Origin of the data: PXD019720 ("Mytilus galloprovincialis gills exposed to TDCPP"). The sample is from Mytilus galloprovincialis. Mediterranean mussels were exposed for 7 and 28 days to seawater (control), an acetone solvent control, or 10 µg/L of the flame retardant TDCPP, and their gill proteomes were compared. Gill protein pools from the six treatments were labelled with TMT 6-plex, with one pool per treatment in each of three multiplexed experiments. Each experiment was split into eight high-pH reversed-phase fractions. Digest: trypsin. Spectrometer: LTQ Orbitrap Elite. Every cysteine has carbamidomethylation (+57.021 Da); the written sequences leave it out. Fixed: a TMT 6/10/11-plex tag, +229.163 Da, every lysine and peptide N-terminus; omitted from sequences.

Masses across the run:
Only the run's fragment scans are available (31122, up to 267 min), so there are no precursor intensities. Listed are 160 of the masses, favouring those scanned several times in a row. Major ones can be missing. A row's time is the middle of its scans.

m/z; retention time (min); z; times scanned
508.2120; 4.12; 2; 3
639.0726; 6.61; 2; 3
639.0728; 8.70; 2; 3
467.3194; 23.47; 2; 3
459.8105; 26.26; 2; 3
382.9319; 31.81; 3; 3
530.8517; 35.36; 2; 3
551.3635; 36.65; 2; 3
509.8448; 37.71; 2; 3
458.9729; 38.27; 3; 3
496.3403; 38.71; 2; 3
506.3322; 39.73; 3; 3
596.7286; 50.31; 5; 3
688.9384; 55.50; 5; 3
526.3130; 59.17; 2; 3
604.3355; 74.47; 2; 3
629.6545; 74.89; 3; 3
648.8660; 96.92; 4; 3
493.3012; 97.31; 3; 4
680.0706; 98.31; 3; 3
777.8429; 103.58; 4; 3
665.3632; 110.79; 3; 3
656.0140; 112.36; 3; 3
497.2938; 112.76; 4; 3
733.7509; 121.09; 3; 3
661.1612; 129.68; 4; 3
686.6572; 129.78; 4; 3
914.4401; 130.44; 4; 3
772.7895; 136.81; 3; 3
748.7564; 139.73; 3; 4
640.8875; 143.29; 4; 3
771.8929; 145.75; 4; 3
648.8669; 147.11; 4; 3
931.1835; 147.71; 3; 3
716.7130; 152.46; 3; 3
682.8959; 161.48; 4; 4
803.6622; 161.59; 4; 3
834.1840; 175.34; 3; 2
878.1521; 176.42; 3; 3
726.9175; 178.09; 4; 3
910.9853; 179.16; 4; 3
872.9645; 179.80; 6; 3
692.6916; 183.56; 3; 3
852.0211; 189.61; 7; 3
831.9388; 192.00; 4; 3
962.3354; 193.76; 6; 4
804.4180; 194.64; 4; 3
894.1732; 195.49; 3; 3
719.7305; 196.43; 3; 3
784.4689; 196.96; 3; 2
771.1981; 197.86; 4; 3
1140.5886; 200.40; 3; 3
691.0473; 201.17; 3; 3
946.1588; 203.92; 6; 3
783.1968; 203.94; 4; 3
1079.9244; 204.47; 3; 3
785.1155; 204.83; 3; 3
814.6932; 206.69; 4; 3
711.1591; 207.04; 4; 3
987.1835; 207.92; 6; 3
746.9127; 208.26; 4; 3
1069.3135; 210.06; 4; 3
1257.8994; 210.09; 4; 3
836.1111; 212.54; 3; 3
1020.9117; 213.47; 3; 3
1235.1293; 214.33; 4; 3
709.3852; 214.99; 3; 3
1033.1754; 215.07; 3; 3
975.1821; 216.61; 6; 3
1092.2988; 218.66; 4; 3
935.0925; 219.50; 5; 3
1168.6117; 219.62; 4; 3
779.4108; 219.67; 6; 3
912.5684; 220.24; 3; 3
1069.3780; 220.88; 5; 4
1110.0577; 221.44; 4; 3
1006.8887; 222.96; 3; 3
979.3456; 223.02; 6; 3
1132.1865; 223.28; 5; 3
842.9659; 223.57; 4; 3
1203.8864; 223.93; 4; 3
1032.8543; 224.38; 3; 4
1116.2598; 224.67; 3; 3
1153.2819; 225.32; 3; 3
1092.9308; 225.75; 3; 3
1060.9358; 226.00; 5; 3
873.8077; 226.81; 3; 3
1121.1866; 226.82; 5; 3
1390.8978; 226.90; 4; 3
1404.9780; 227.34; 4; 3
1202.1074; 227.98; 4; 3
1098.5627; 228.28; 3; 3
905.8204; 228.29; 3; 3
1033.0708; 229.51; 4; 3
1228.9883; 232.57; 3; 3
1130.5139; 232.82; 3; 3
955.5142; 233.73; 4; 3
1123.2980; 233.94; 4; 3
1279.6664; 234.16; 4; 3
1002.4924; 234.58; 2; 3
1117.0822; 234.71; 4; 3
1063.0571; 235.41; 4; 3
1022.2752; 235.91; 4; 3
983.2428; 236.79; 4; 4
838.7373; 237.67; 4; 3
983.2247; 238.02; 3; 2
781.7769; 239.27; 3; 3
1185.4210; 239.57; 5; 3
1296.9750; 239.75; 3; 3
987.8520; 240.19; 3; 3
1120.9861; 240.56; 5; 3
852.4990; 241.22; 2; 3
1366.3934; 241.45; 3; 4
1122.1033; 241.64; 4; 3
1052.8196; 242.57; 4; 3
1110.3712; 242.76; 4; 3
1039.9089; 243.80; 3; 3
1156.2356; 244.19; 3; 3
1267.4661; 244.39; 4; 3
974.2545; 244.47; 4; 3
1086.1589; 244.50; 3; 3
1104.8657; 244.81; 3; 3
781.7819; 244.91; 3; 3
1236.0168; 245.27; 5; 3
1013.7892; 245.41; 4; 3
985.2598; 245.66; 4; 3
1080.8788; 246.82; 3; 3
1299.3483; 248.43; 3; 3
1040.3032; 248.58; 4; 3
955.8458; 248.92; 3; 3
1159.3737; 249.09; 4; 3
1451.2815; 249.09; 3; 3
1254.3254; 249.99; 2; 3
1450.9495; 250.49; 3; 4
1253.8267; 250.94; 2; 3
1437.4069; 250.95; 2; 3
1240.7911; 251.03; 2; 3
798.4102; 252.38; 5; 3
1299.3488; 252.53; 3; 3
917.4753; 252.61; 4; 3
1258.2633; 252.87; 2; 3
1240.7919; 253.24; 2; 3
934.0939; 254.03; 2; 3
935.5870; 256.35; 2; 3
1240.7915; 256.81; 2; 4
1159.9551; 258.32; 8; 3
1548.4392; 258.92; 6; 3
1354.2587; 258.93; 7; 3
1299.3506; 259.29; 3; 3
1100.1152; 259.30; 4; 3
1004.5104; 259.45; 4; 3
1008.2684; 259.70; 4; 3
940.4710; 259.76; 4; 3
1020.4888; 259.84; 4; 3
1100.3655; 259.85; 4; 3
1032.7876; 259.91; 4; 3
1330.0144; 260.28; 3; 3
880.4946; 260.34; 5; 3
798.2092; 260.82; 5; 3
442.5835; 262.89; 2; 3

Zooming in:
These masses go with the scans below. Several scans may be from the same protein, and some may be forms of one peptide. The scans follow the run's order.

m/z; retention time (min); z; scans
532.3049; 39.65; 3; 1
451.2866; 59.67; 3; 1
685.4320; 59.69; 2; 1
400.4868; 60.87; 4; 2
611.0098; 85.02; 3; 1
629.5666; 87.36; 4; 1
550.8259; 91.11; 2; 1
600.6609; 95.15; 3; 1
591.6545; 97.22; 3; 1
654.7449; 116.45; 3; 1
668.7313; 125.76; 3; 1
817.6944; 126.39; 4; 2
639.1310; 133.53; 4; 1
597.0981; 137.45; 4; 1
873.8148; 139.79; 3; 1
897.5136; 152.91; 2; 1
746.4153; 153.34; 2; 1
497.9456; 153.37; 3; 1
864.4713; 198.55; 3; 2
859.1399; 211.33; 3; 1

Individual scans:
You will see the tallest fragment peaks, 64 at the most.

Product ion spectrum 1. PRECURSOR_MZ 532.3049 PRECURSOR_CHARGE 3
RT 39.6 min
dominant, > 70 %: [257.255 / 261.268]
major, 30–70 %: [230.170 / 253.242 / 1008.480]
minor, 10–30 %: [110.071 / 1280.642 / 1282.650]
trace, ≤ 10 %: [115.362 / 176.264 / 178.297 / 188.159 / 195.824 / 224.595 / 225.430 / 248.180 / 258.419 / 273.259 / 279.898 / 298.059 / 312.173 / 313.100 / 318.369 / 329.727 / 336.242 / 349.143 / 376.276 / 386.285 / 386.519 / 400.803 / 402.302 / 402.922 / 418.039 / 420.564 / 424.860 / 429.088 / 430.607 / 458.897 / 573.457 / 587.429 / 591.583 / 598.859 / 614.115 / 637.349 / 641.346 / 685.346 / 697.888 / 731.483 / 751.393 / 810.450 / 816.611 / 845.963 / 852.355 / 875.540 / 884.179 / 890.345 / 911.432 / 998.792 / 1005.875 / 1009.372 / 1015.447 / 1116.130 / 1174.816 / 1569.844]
What it could be:
- KPCNCTK, 0.80
Annotated peaks: y1 (376.276), y3 (637.349), y4 (751.393), y5 (911.432), y6 (1008.480), b1 (587.429), whole tag (230.170)

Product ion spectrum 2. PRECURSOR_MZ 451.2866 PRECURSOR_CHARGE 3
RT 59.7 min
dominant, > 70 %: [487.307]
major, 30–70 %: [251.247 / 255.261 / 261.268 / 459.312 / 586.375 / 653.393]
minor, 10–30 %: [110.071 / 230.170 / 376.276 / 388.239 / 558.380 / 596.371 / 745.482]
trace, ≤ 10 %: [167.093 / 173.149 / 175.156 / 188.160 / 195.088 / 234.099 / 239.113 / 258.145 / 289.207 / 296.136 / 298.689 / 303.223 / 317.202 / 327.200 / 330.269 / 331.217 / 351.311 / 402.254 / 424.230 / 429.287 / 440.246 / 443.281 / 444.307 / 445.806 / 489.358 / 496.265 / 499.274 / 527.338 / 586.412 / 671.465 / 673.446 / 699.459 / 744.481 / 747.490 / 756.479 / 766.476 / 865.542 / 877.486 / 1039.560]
What it could be:
- TGVVIGHT[-18.0106]K, 0.90
Annotated peaks: y1 (376.276), y2 (459.312), y3 (596.371), y3(2+) (298.689), y4 (653.393), y4(2+) (327.200), y5 (766.476), y6 (865.542), b1 (331.217), b2 (388.239), b3 (487.307), b4 (586.375), b5 (699.459), b6 (756.479), a1 (303.223), a4 (558.380), a5 (671.465), internal GH-CO (167.093), internal GH (195.088), H immonium (110.071), whole tag (230.170)

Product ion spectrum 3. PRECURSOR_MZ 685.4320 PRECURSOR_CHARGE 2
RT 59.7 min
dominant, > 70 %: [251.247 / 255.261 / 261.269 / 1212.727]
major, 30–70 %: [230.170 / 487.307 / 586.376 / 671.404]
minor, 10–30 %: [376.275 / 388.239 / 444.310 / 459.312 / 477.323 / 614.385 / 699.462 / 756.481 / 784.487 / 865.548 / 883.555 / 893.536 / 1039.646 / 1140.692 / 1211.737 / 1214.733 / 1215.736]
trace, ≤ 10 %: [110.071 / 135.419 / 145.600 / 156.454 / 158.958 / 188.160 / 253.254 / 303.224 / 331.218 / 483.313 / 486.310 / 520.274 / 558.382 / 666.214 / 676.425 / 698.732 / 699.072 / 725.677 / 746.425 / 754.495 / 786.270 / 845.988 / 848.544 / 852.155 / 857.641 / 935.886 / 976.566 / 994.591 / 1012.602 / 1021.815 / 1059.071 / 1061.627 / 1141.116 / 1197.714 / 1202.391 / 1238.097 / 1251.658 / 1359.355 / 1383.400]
Compared with scan 2, the neutral mass is about 18.01 Da heavier. Recurring here: scan 2's b1, b2, b3, b4, b5, b6 and y1. Shifted by that mass: that scan's y2 to 477.323, y3 to 614.385, y4 to 671.404, y5 to 784.487, y6 to 883.555.
What it could be:
- TGVVIGHTK, 0.99
Annotated peaks: y1 (376.275), y2 (477.323), y3 (614.385), y4 (671.404), y5 (784.487), y6 (883.555), y8 (1039.646), b1 (331.218), b2 (388.239), b3 (487.307), b4 (586.376), b5 (699.462), b6 (756.481), b7 (893.536), b8 (994.591), y6-H2O (865.548), a1 (303.224), a3 (459.312), a4 (558.382), p-H2O(2+) (676.425), H immonium (110.071), whole tag (230.170)

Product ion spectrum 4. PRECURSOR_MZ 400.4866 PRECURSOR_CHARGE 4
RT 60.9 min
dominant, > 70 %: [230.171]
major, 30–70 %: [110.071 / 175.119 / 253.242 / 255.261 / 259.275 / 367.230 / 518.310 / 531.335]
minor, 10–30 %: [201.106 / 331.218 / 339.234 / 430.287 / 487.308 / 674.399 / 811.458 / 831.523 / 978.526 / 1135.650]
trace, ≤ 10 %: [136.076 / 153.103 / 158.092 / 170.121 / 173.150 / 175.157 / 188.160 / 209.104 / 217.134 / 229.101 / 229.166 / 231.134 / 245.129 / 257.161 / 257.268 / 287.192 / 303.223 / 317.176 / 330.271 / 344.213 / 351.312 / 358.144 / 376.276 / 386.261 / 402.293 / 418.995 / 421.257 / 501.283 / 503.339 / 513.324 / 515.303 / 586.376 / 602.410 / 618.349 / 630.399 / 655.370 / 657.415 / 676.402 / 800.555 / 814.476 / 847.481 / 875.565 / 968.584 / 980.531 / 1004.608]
What it could be:
- HPMEKPFVR, 0.99
Annotated peaks: y1 (175.119), y3 (421.257), y4 (518.310), y5 (875.565), y6 (1004.608), y7 (1135.650), b1 (367.230), y1-NH3 (158.092), y2-NH3 (257.161), y4-NH3 (501.283), a1 (339.234), internal PME (358.144), internal MEK (618.349), H immonium (110.071), whole tag (230.171)

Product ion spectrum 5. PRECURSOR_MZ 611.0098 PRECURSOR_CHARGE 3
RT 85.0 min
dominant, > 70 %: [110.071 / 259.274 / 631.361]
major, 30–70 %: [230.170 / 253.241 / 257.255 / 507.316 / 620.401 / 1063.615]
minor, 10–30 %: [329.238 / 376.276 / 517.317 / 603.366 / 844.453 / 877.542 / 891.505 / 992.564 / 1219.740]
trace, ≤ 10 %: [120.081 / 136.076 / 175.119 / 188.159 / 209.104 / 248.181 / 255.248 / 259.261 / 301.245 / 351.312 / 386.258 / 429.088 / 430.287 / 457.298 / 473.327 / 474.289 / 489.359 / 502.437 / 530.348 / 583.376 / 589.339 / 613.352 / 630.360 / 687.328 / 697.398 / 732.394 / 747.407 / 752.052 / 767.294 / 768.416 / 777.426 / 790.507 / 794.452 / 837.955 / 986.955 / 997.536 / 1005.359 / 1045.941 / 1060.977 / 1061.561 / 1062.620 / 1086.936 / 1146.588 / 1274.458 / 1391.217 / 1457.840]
What it could be:
- VTSNHADSGIIMK, 0.99
Annotated peaks: y1 (376.276), y2 (507.316), y3 (620.401), y5 (790.507), y6 (877.542), y7 (992.564), b1 (329.238), b2 (430.287), b3 (517.317), b4 (631.361), b5 (768.416), b4-H2O (613.352), a1 (301.245), a4 (603.366), internal HA (209.104), H immonium (110.071), whole tag (230.170)

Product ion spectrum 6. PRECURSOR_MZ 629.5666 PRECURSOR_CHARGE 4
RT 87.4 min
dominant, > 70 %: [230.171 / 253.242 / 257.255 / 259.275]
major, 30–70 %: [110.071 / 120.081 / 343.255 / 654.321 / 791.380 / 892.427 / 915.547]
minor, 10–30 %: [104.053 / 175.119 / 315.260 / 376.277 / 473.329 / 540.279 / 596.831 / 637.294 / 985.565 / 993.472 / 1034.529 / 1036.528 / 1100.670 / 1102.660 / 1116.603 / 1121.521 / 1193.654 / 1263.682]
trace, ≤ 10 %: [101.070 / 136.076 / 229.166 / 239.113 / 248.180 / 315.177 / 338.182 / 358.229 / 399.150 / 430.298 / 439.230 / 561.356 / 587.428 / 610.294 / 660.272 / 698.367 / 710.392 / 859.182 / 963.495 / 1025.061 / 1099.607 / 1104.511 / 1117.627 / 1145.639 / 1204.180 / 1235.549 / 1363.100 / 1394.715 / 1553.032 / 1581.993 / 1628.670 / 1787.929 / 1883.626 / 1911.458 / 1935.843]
What it could be:
- KPEGDMFMQTTHNTTYR, 0.99
Annotated peaks: y1 (175.119), y2 (338.182), y3 (439.230), y4 (540.279), y5 (654.321), y6 (791.380), y7 (892.427), y8 (993.472), b1 (587.428), b5 (985.565), b6 (1116.603), b7 (1263.682), b8 (1394.715), y5-NH3 (637.294), y9-NH3 (1104.511), y10-NH3 (1235.549), y13-NH3 (1628.670), internal PEGD (399.150), Q immonium (101.070), M immonium (104.053), H immonium (110.071), F immonium (120.081), Y immonium (136.076), whole tag (230.171)

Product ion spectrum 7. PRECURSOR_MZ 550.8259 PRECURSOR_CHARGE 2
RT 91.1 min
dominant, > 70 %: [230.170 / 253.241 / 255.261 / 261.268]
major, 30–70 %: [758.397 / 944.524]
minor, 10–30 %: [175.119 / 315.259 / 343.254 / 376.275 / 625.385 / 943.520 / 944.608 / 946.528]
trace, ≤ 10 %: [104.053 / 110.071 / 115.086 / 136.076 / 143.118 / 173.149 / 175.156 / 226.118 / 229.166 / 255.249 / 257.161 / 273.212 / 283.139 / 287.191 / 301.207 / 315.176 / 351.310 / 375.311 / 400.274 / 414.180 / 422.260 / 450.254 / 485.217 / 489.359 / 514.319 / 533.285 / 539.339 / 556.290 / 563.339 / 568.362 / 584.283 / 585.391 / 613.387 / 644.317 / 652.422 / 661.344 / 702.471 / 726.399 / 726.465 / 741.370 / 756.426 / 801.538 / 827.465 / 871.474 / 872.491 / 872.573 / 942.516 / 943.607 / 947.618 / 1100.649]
What it could be:
- LPQGMAVR, 0.99
Annotated peaks: y1 (175.119), y5 (533.285), y6 (661.344), y7 (758.397), b1 (343.254), b3 (568.362), b4 (625.385), b5 (756.426), b6 (827.465), y2-NH3 (257.161), y6-NH3 (644.317), y7-NH3 (741.370), a1 (315.259), p (1100.649), internal PQG (283.139), internal PQGM (414.180), internal PQGMA (485.217), internal PQGMAV (584.283), M immonium (104.053), whole tag (230.170)

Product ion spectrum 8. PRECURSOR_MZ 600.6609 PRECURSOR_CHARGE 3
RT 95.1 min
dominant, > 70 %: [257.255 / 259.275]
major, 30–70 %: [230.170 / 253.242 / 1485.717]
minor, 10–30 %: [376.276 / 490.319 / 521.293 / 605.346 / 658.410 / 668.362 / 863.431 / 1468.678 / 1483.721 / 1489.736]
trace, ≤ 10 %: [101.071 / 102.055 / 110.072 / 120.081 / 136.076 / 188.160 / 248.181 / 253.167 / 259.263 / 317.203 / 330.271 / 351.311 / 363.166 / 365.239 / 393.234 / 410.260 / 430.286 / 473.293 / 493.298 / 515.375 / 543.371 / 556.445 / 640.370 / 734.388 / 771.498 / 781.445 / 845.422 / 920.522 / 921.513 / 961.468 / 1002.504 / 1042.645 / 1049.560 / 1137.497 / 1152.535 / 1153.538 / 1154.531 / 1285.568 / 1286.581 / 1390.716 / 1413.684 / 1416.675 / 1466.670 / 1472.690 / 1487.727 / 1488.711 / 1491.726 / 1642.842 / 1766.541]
What it could be:
- YQFLREEDNK, 0.99
Annotated peaks: y1 (376.276), y2 (490.319), y3 (605.346), y4 (734.388), y5 (863.431), b1 (393.234), b2 (521.293), b3 (668.362), b4 (781.445), y2-NH3 (473.293), y5-H2O (845.422), y6-NH3 (1002.504), y9-NH3 (1390.716), b5-NH3 (920.522), b6-NH3 (1049.560), a1 (365.239), a2 (493.298), a3 (640.370), Q immonium (101.071), E immonium (102.055), F immonium (120.081), Y immonium (136.076), whole tag (230.170)

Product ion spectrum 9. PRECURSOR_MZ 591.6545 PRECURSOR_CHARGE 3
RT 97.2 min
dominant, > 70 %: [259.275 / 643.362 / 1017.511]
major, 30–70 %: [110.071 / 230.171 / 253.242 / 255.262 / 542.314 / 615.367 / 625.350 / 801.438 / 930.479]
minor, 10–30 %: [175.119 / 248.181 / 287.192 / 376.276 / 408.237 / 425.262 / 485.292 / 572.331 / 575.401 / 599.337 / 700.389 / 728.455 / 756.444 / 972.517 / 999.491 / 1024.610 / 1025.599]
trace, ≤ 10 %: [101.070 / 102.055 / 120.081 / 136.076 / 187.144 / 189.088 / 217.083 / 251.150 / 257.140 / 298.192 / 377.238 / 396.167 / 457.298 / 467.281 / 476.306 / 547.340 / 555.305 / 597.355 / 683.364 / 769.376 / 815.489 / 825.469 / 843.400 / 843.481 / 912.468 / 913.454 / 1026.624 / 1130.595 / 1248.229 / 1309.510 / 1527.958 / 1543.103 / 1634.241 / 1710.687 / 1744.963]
What it could be:
- GPTGTISETQFHLR, 0.99
Annotated peaks: y1 (175.119), y3 (425.262), y4 (572.331), y5 (700.389), y6 (801.438), y7 (930.479), y8 (1017.511), y9 (1130.595), b1 (287.192), b3 (485.292), b4 (542.314), b5 (643.362), b6 (756.444), b7 (843.481), b8 (972.517), y3-NH3 (408.237), y4-NH3 (555.305), y5-NH3 (683.364), y7-H2O (912.468), y7-NH3 (913.454), b3-H2O (467.281), b5-H2O (625.350), b7-H2O (825.469), a3 (457.298), a5 (615.367), a6 (728.455), a7 (815.489), internal SE-CO (189.088), internal SE (217.083), internal HL (251.150), Q immonium (101.070), E immonium (102.055), H immonium (110.071), F immonium (120.081), whole tag (230.171)

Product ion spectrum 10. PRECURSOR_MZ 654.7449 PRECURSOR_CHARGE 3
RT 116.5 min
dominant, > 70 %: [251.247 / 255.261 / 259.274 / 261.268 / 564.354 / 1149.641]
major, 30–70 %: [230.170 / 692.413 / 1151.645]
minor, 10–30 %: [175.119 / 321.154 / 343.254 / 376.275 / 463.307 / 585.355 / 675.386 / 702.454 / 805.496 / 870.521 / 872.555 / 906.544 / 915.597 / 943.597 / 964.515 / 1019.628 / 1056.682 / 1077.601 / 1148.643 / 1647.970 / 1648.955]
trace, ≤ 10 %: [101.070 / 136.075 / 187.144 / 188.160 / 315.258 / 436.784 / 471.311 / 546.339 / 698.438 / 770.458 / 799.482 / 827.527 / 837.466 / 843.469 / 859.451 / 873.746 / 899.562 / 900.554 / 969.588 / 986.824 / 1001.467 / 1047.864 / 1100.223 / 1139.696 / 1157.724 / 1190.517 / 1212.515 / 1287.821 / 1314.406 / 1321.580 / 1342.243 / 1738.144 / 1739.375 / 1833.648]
What it could be:
- KDLGALTLQTSK, 0.99
Annotated peaks: y1 (376.275), y2 (463.307), y3 (564.354), y4 (692.413), y5 (805.496), y6 (906.544), y7 (1019.628), b2 (702.454), b4 (872.555), b4(2+) (436.784), b5 (943.597), b6 (1056.682), b7 (1157.724), y3-H2O (546.339), y4-NH3 (675.386), a5 (915.597), Q immonium (101.070), whole tag (230.170)
Probable second peptide in the scan: IQNLTAVYR [z=2] - y1 (175.119), b2 (471.311), b3 (585.355), b4 (698.438), b5 (799.482), b6 (870.521), y8 (964.515), b7 (969.588)

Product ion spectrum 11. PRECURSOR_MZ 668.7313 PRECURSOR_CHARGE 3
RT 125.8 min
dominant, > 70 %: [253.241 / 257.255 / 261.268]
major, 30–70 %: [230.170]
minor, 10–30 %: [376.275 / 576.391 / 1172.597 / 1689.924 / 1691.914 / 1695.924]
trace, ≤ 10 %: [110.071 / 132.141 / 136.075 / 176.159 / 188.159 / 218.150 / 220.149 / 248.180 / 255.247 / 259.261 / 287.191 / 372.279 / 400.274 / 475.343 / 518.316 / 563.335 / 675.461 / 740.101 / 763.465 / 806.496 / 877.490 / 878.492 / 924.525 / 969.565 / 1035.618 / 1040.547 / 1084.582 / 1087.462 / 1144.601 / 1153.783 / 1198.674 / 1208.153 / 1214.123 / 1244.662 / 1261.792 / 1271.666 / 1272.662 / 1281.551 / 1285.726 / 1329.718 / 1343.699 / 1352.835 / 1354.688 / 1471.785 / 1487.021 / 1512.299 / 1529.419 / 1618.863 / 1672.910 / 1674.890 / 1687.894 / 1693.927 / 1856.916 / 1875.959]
What it could be:
- GLYKDYMVTVK, 0.99
Annotated peaks: y1 (376.275), y2 (475.343), y3 (576.391), y4 (675.461), y5 (806.496), y6 (969.565), y7 (1084.582), b1 (287.191), b2 (400.274), b3 (563.335), b5 (1035.618), b5(2+) (518.316), b6 (1198.674), b7 (1329.718), a2 (372.279), Y immonium (136.075), whole tag (230.170)

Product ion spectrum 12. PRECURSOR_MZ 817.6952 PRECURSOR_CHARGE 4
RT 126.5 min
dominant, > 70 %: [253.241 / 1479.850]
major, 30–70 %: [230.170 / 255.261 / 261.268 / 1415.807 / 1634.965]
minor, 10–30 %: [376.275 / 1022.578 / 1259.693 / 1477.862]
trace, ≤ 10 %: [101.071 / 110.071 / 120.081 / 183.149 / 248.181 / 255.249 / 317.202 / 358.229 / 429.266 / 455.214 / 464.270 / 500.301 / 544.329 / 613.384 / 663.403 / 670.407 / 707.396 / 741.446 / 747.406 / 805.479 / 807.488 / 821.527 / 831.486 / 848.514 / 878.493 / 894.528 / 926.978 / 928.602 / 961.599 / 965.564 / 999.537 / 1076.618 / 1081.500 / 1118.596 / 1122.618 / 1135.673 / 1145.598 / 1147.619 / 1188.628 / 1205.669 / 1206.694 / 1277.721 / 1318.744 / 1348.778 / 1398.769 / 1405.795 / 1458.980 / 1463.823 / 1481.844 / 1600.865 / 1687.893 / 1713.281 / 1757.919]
What it could be:
- SFKPDNQAFSSGQPLEDLTTNRK, 0.99
Annotated peaks: y1 (376.275), y5 (848.514), y6 (961.599), y7 (1076.618), y8 (1205.669), y9 (1318.744), y10 (1415.807), y12 (1600.865), y13 (1687.893), b1 (317.202), b2 (464.270), b3 (821.527), b9(2+) (747.406), b13(2+) (926.978), y5-NH3 (831.486), y8-NH3 (1188.628), y10-NH3 (1398.769), y14-NH3 (1757.919), Q immonium (101.071), F immonium (120.081), whole tag (230.170)

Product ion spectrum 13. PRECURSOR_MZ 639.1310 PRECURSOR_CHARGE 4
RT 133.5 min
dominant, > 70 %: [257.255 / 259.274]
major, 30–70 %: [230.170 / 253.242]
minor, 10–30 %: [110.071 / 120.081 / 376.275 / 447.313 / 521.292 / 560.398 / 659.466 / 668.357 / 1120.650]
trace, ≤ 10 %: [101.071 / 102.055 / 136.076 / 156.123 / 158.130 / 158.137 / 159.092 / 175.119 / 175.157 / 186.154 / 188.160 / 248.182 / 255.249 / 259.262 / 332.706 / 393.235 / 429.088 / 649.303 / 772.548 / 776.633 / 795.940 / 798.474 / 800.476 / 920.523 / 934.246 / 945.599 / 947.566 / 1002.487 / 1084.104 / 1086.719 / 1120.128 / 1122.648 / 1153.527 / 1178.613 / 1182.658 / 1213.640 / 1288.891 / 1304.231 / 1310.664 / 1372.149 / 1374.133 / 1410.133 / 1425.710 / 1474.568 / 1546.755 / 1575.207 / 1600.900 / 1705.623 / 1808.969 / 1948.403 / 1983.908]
Against scan 8, the neutral mass is about 753.53 Da heavier. The peaks in common include scan 8's b1, b2, b3 and y1.
What it could be:
- YQFLREEDNKLVLAK, 0.99
Annotated peaks: y1 (376.275), y2 (447.313), y3 (560.398), y4 (659.466), y5 (772.548), b1 (393.235), b2 (521.292), b3 (668.357), b8 (1310.664), y10-NH3(2+) (800.476), b5-NH3 (920.523), b7-NH3 (1178.613), Q immonium (101.071), E immonium (102.055), F immonium (120.081), Y immonium (136.076), whole tag (230.170)

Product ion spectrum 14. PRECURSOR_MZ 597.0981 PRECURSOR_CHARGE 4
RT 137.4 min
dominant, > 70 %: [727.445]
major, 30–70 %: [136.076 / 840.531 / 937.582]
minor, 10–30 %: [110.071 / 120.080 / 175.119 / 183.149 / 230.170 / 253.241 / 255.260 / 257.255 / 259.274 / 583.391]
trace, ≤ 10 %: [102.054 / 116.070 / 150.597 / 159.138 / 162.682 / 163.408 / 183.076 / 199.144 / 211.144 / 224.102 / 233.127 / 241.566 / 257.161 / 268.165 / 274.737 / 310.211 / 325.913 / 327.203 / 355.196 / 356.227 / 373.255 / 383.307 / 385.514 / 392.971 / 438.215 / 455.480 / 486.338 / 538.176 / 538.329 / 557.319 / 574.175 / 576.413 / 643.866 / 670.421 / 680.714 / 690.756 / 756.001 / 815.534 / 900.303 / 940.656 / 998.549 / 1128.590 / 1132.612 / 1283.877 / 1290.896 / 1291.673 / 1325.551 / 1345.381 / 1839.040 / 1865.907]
What it could be:
- DKLHGFEYPIGSPLVVR, 0.99
Annotated peaks: y1 (175.119), y3 (373.255), y4 (486.338), y5 (583.391), y6 (670.421), y7 (727.445), y8 (840.531), y9 (937.582), b3 (815.534), y2-NH3 (257.161), y3-NH3 (356.227), y6-NH3(2+) (327.203), b14-NH3(2+) (998.549), internal PI-CO (183.149), internal VV (199.144), internal PI (211.144), internal PIG (268.165), internal PLV (310.211), internal PIGS (355.196), E immonium (102.054), H immonium (110.071), F immonium (120.080), Y immonium (136.076), whole tag (230.170)

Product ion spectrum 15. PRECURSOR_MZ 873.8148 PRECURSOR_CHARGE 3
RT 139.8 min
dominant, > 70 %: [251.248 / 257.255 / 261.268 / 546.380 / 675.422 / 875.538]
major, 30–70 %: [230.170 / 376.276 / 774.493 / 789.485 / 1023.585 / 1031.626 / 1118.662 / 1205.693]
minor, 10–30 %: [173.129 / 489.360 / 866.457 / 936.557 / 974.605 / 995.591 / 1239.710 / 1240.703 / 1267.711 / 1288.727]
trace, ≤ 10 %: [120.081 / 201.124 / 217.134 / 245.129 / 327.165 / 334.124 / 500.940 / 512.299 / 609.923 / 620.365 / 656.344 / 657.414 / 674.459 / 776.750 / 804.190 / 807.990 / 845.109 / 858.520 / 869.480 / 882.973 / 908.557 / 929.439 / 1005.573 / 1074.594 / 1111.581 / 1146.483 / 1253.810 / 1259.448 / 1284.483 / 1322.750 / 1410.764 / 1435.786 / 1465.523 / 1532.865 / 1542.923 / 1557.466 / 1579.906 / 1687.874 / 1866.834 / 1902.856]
What it could be:
- SKDFSPFM[+15.9949]SSGVTVEGIK, 0.99
Annotated peaks: y1 (376.276), y2 (489.360), y3 (546.380), y4 (675.422), y5 (774.493), y6 (875.538), y7 (974.605), y8 (1031.626), y9 (1118.662), y10 (1205.693), b2 (674.459), b3 (789.485), b4 (936.557), b5 (1023.585), b5(2+) (512.299), b7 (1267.711), y4-H2O (657.414), y6-NH3 (858.520), y11-CH4SO (1288.727), b5-H2O (1005.573), a4 (908.557), a5 (995.591), a7 (1239.710), internal VT-CO (173.129), internal VT (201.124), internal PF-CO (217.134), internal PF (245.129), F immonium (120.081), whole tag (230.170), a7 isotope (1240.703)

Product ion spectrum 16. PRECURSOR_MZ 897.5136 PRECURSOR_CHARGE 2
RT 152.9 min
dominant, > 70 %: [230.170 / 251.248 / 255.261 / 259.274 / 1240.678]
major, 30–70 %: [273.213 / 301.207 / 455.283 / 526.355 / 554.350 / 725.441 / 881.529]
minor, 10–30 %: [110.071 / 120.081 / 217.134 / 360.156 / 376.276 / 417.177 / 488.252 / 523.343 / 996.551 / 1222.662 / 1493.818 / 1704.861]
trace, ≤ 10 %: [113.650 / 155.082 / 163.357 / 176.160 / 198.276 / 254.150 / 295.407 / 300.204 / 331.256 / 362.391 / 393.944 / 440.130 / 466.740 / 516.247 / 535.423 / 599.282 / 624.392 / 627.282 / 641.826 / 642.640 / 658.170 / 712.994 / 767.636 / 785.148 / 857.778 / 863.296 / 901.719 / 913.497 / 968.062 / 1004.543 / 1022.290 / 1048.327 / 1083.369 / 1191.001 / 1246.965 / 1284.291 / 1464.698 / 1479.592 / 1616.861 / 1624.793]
What it could be:
- APGVPFDGVTTFK, 0.99
Annotated peaks: y1 (376.276), y2 (523.343), y3 (624.392), y4 (725.441), y6 (881.529), y7 (996.551), y9 (1240.678), y12 (1493.818), b1 (301.207), b3 (455.283), b4 (554.350), b7 (913.497), y9-H2O (1222.662), a1 (273.213), a4 (526.355), internal PGV (254.150), internal PFD (360.156), internal PFDG (417.177), internal PFDGV (516.247), F immonium (120.081), whole tag (230.170)

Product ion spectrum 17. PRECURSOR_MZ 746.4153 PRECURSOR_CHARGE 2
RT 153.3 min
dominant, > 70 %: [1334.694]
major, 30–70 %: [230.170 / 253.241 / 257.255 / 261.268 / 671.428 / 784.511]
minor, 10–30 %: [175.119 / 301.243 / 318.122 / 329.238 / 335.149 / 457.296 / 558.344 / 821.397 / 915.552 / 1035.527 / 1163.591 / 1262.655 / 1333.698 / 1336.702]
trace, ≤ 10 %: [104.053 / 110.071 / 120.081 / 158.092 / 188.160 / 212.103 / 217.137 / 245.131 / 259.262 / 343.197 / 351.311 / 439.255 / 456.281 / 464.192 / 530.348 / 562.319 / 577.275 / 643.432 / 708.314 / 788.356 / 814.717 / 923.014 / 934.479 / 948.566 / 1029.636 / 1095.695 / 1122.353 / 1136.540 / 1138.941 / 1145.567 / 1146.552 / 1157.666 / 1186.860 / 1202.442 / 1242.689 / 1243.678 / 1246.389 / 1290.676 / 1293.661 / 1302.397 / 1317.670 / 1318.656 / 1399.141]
What it could be:
- VQTLLMIECR, 0.99
Annotated peaks: y1 (175.119), y2 (335.149), y3 (464.192), y4 (577.275), y5 (708.314), y6 (821.397), y7 (934.479), y8 (1035.527), y9 (1163.591), b1 (329.238), b2 (457.296), b3 (558.344), b4 (671.428), b5 (784.511), b6 (915.552), y1-NH3 (158.092), y2-NH3 (318.122), y9-NH3 (1146.552), a1 (301.243), a3 (530.348), a4 (643.432), internal LM-CO (217.137), internal LM (245.131), internal QTL (343.197), internal QTLL (456.281), M immonium (104.053), whole tag (230.170)

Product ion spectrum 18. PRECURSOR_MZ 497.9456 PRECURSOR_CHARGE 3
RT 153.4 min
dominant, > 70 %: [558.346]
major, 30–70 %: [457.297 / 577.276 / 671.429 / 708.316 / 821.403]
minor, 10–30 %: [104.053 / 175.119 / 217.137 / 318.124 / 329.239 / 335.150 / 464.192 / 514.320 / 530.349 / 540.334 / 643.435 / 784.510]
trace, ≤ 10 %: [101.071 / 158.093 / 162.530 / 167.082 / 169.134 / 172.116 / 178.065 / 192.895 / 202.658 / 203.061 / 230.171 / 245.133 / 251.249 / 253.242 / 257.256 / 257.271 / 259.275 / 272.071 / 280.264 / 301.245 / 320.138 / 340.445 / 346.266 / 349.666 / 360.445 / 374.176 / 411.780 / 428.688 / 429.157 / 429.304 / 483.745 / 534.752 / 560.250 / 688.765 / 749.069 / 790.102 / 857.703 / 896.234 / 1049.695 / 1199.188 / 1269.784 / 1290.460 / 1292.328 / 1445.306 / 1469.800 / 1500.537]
Same neutral mass as scan 17, in a different charge state and at about the same time. Recurring here: scan 17's b4, b5, y1, y2, y3, y4, y5 and y6.
What it could be:
- VQTLLMIECR, 0.99
Annotated peaks: y1 (175.119), y2 (335.150), y3 (464.192), y4 (577.276), y5 (708.316), y6 (821.403), b1 (329.239), b2 (457.297), b3 (558.346), b4 (671.429), b5 (784.510), y1-NH3 (158.093), y2-NH3 (318.124), y4-NH3 (560.250), b3-H2O (540.334), a1 (301.245), a2 (429.304), a3 (530.349), a4 (643.435), internal LM-CO (217.137), internal LM (245.133), internal MIE (374.176), Q immonium (101.071), M immonium (104.053), whole tag (230.171)

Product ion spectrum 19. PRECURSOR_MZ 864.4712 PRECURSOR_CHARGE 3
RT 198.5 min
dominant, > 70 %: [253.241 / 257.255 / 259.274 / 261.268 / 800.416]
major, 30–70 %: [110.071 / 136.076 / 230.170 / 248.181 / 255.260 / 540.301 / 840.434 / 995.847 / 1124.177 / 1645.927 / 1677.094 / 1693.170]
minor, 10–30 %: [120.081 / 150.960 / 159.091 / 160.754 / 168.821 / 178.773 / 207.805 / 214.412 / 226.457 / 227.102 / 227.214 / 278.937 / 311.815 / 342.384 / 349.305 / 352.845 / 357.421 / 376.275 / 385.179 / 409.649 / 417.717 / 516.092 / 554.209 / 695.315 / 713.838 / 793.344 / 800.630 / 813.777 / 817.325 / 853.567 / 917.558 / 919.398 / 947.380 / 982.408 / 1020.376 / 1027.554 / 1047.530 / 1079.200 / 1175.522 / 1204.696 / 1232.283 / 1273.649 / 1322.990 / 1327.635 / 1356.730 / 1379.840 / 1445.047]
What it could be:
- YFPYLNQDGYLAPVVM[+15.9949]VK, 0.90
Annotated peaks: y1 (376.275), y6 (917.558), b2 (540.301), b4 (800.416), b6 (1027.554), b9 (1327.635), y6-CH4SO (853.567), F immonium (120.081), Y immonium (136.076), whole tag (230.170)

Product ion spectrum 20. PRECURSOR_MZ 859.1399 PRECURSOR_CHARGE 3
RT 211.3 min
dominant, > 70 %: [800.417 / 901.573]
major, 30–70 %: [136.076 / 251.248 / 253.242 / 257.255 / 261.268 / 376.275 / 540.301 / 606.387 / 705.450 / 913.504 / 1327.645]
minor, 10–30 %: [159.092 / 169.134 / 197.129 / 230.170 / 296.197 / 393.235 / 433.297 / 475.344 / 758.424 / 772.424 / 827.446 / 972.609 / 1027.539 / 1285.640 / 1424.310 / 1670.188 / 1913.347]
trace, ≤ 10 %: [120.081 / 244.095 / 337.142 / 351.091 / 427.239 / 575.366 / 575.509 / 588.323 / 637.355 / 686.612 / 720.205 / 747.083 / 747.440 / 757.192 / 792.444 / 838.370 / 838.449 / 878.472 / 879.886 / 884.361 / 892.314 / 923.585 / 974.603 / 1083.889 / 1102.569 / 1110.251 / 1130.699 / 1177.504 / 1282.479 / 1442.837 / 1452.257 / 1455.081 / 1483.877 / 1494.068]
Compared with scan 19, this peptide measures about 15.99 Da lighter. Shared peaks include that scan's b2, b4, b6, b9 and y1. Moved by the same mass: scan 19's y6 to 901.573.
What it could be:
- YFPYLNQDGYLAPVVMVK, 0.99
Annotated peaks: y1 (376.275), y2 (475.344), y3 (606.387), y4 (705.450), y6 (901.573), y7 (972.609), b1 (393.235), b2 (540.301), b3 (637.355), b4 (800.417), b5 (913.504), b6 (1027.539), b9 (1327.645), a4 (772.424), internal PV-CO (169.134), internal PV (197.129), internal QD (244.095), internal PVV (296.197), internal PVVM (427.239), F immonium (120.081), Y immonium (136.076), whole tag (230.170)

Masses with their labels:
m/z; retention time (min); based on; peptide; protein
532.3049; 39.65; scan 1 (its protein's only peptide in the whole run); KPCNCTK (uncertain); CRC domain-containing protein (A0A8B6ERT4), if the peptide is right (rests on one peptide)
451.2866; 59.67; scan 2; TGVVIGHT[-18.0106]K; Profilin (A0A8B6FT25)
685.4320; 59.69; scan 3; TGVVIGHTK; Profilin (A0A8B6FT25)
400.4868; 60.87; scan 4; HPMEKPFVR; Uncharacterized protein (A0A8B6H4Z9)
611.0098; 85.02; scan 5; VTSNHADSGIIMK; Myosin III (A0A8B6BZR5)
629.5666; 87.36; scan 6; KPEGDMFMQTTHNTTYR; Uncharacterized protein (A0A8B6H4Z9)
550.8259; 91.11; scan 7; LPQGMAVR; Uncharacterized protein (A0A8B6H4Z9)
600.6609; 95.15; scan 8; YQFLREEDNK; Profilin (A0A8B6FT25)
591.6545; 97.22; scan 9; GPTGTISETQFHLR; Myosin III (A0A8B6BZR5)
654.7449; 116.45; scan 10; KDLGALTLQTSK; Profilin (A0A8B6FT25)
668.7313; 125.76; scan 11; GLYKDYMVTVK; Sodium/potassium-transporting ATPase subunit beta (A0A8B6G2E0)
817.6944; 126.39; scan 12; SFKPDNQAFSSGQPLEDLTTNRK; Uncharacterized protein (A0A8B6H4Z9)
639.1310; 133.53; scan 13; YQFLREEDNKLVLAK; Profilin (A0A8B6FT25)
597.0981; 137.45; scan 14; DKLHGFEYPIGSPLVVR; RRM domain-containing protein (A0A8B6EXY4)
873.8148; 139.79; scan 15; SKDFSPFM[+15.9949]SSGVTVEGIK; Profilin (A0A8B6FT25)
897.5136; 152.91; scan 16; APGVPFDGVTTFK; Uncharacterized protein (A0A8B6H4Z9)
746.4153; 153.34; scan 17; VQTLLMIECR; Sodium/potassium-transporting ATPase subunit beta (A0A8B6G2E0)
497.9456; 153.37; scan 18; VQTLLMIECR; Sodium/potassium-transporting ATPase subunit beta (A0A8B6G2E0)
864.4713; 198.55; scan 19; YFPYLNQDGYLAPVVM[+15.9949]VK; Sodium/potassium-transporting ATPase subunit beta (A0A8B6G2E0)
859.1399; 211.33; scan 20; YFPYLNQDGYLAPVVMVK; Sodium/potassium-transporting ATPase subunit beta (A0A8B6G2E0)

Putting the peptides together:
- Scans 2, 3, 8, 10, 13 and 15: 5 peptides of Profilin (MGAL_10B041021, A0A8B6FT25). These scans cover residues 61-93 and 95-115 of its 139 residues.
- Scans 4, 6, 7, 12 and 16: 5 peptides of Uncharacterized protein (MGAL_10B021404, A0A8B6H4Z9). These scans cover residues 75-83, 225-237, 250-272, 292-308 and 440-447 of its 449 residues.
- Scans 5 and 9: 2 peptides of Myosin III (MGAL_10B073087, A0A8B6BZR5). These scans cover residues 229-241 and 298-311 of its 449 residues.
- Scans 11, 17, 18, 19 and 20: 3 peptides of Sodium/potassium-transporting ATPase subunit beta (MGAL_10B069418, A0A8B6G2E0). These scans cover residues 219-229, 256-273 and 279-288 of its 324 residues.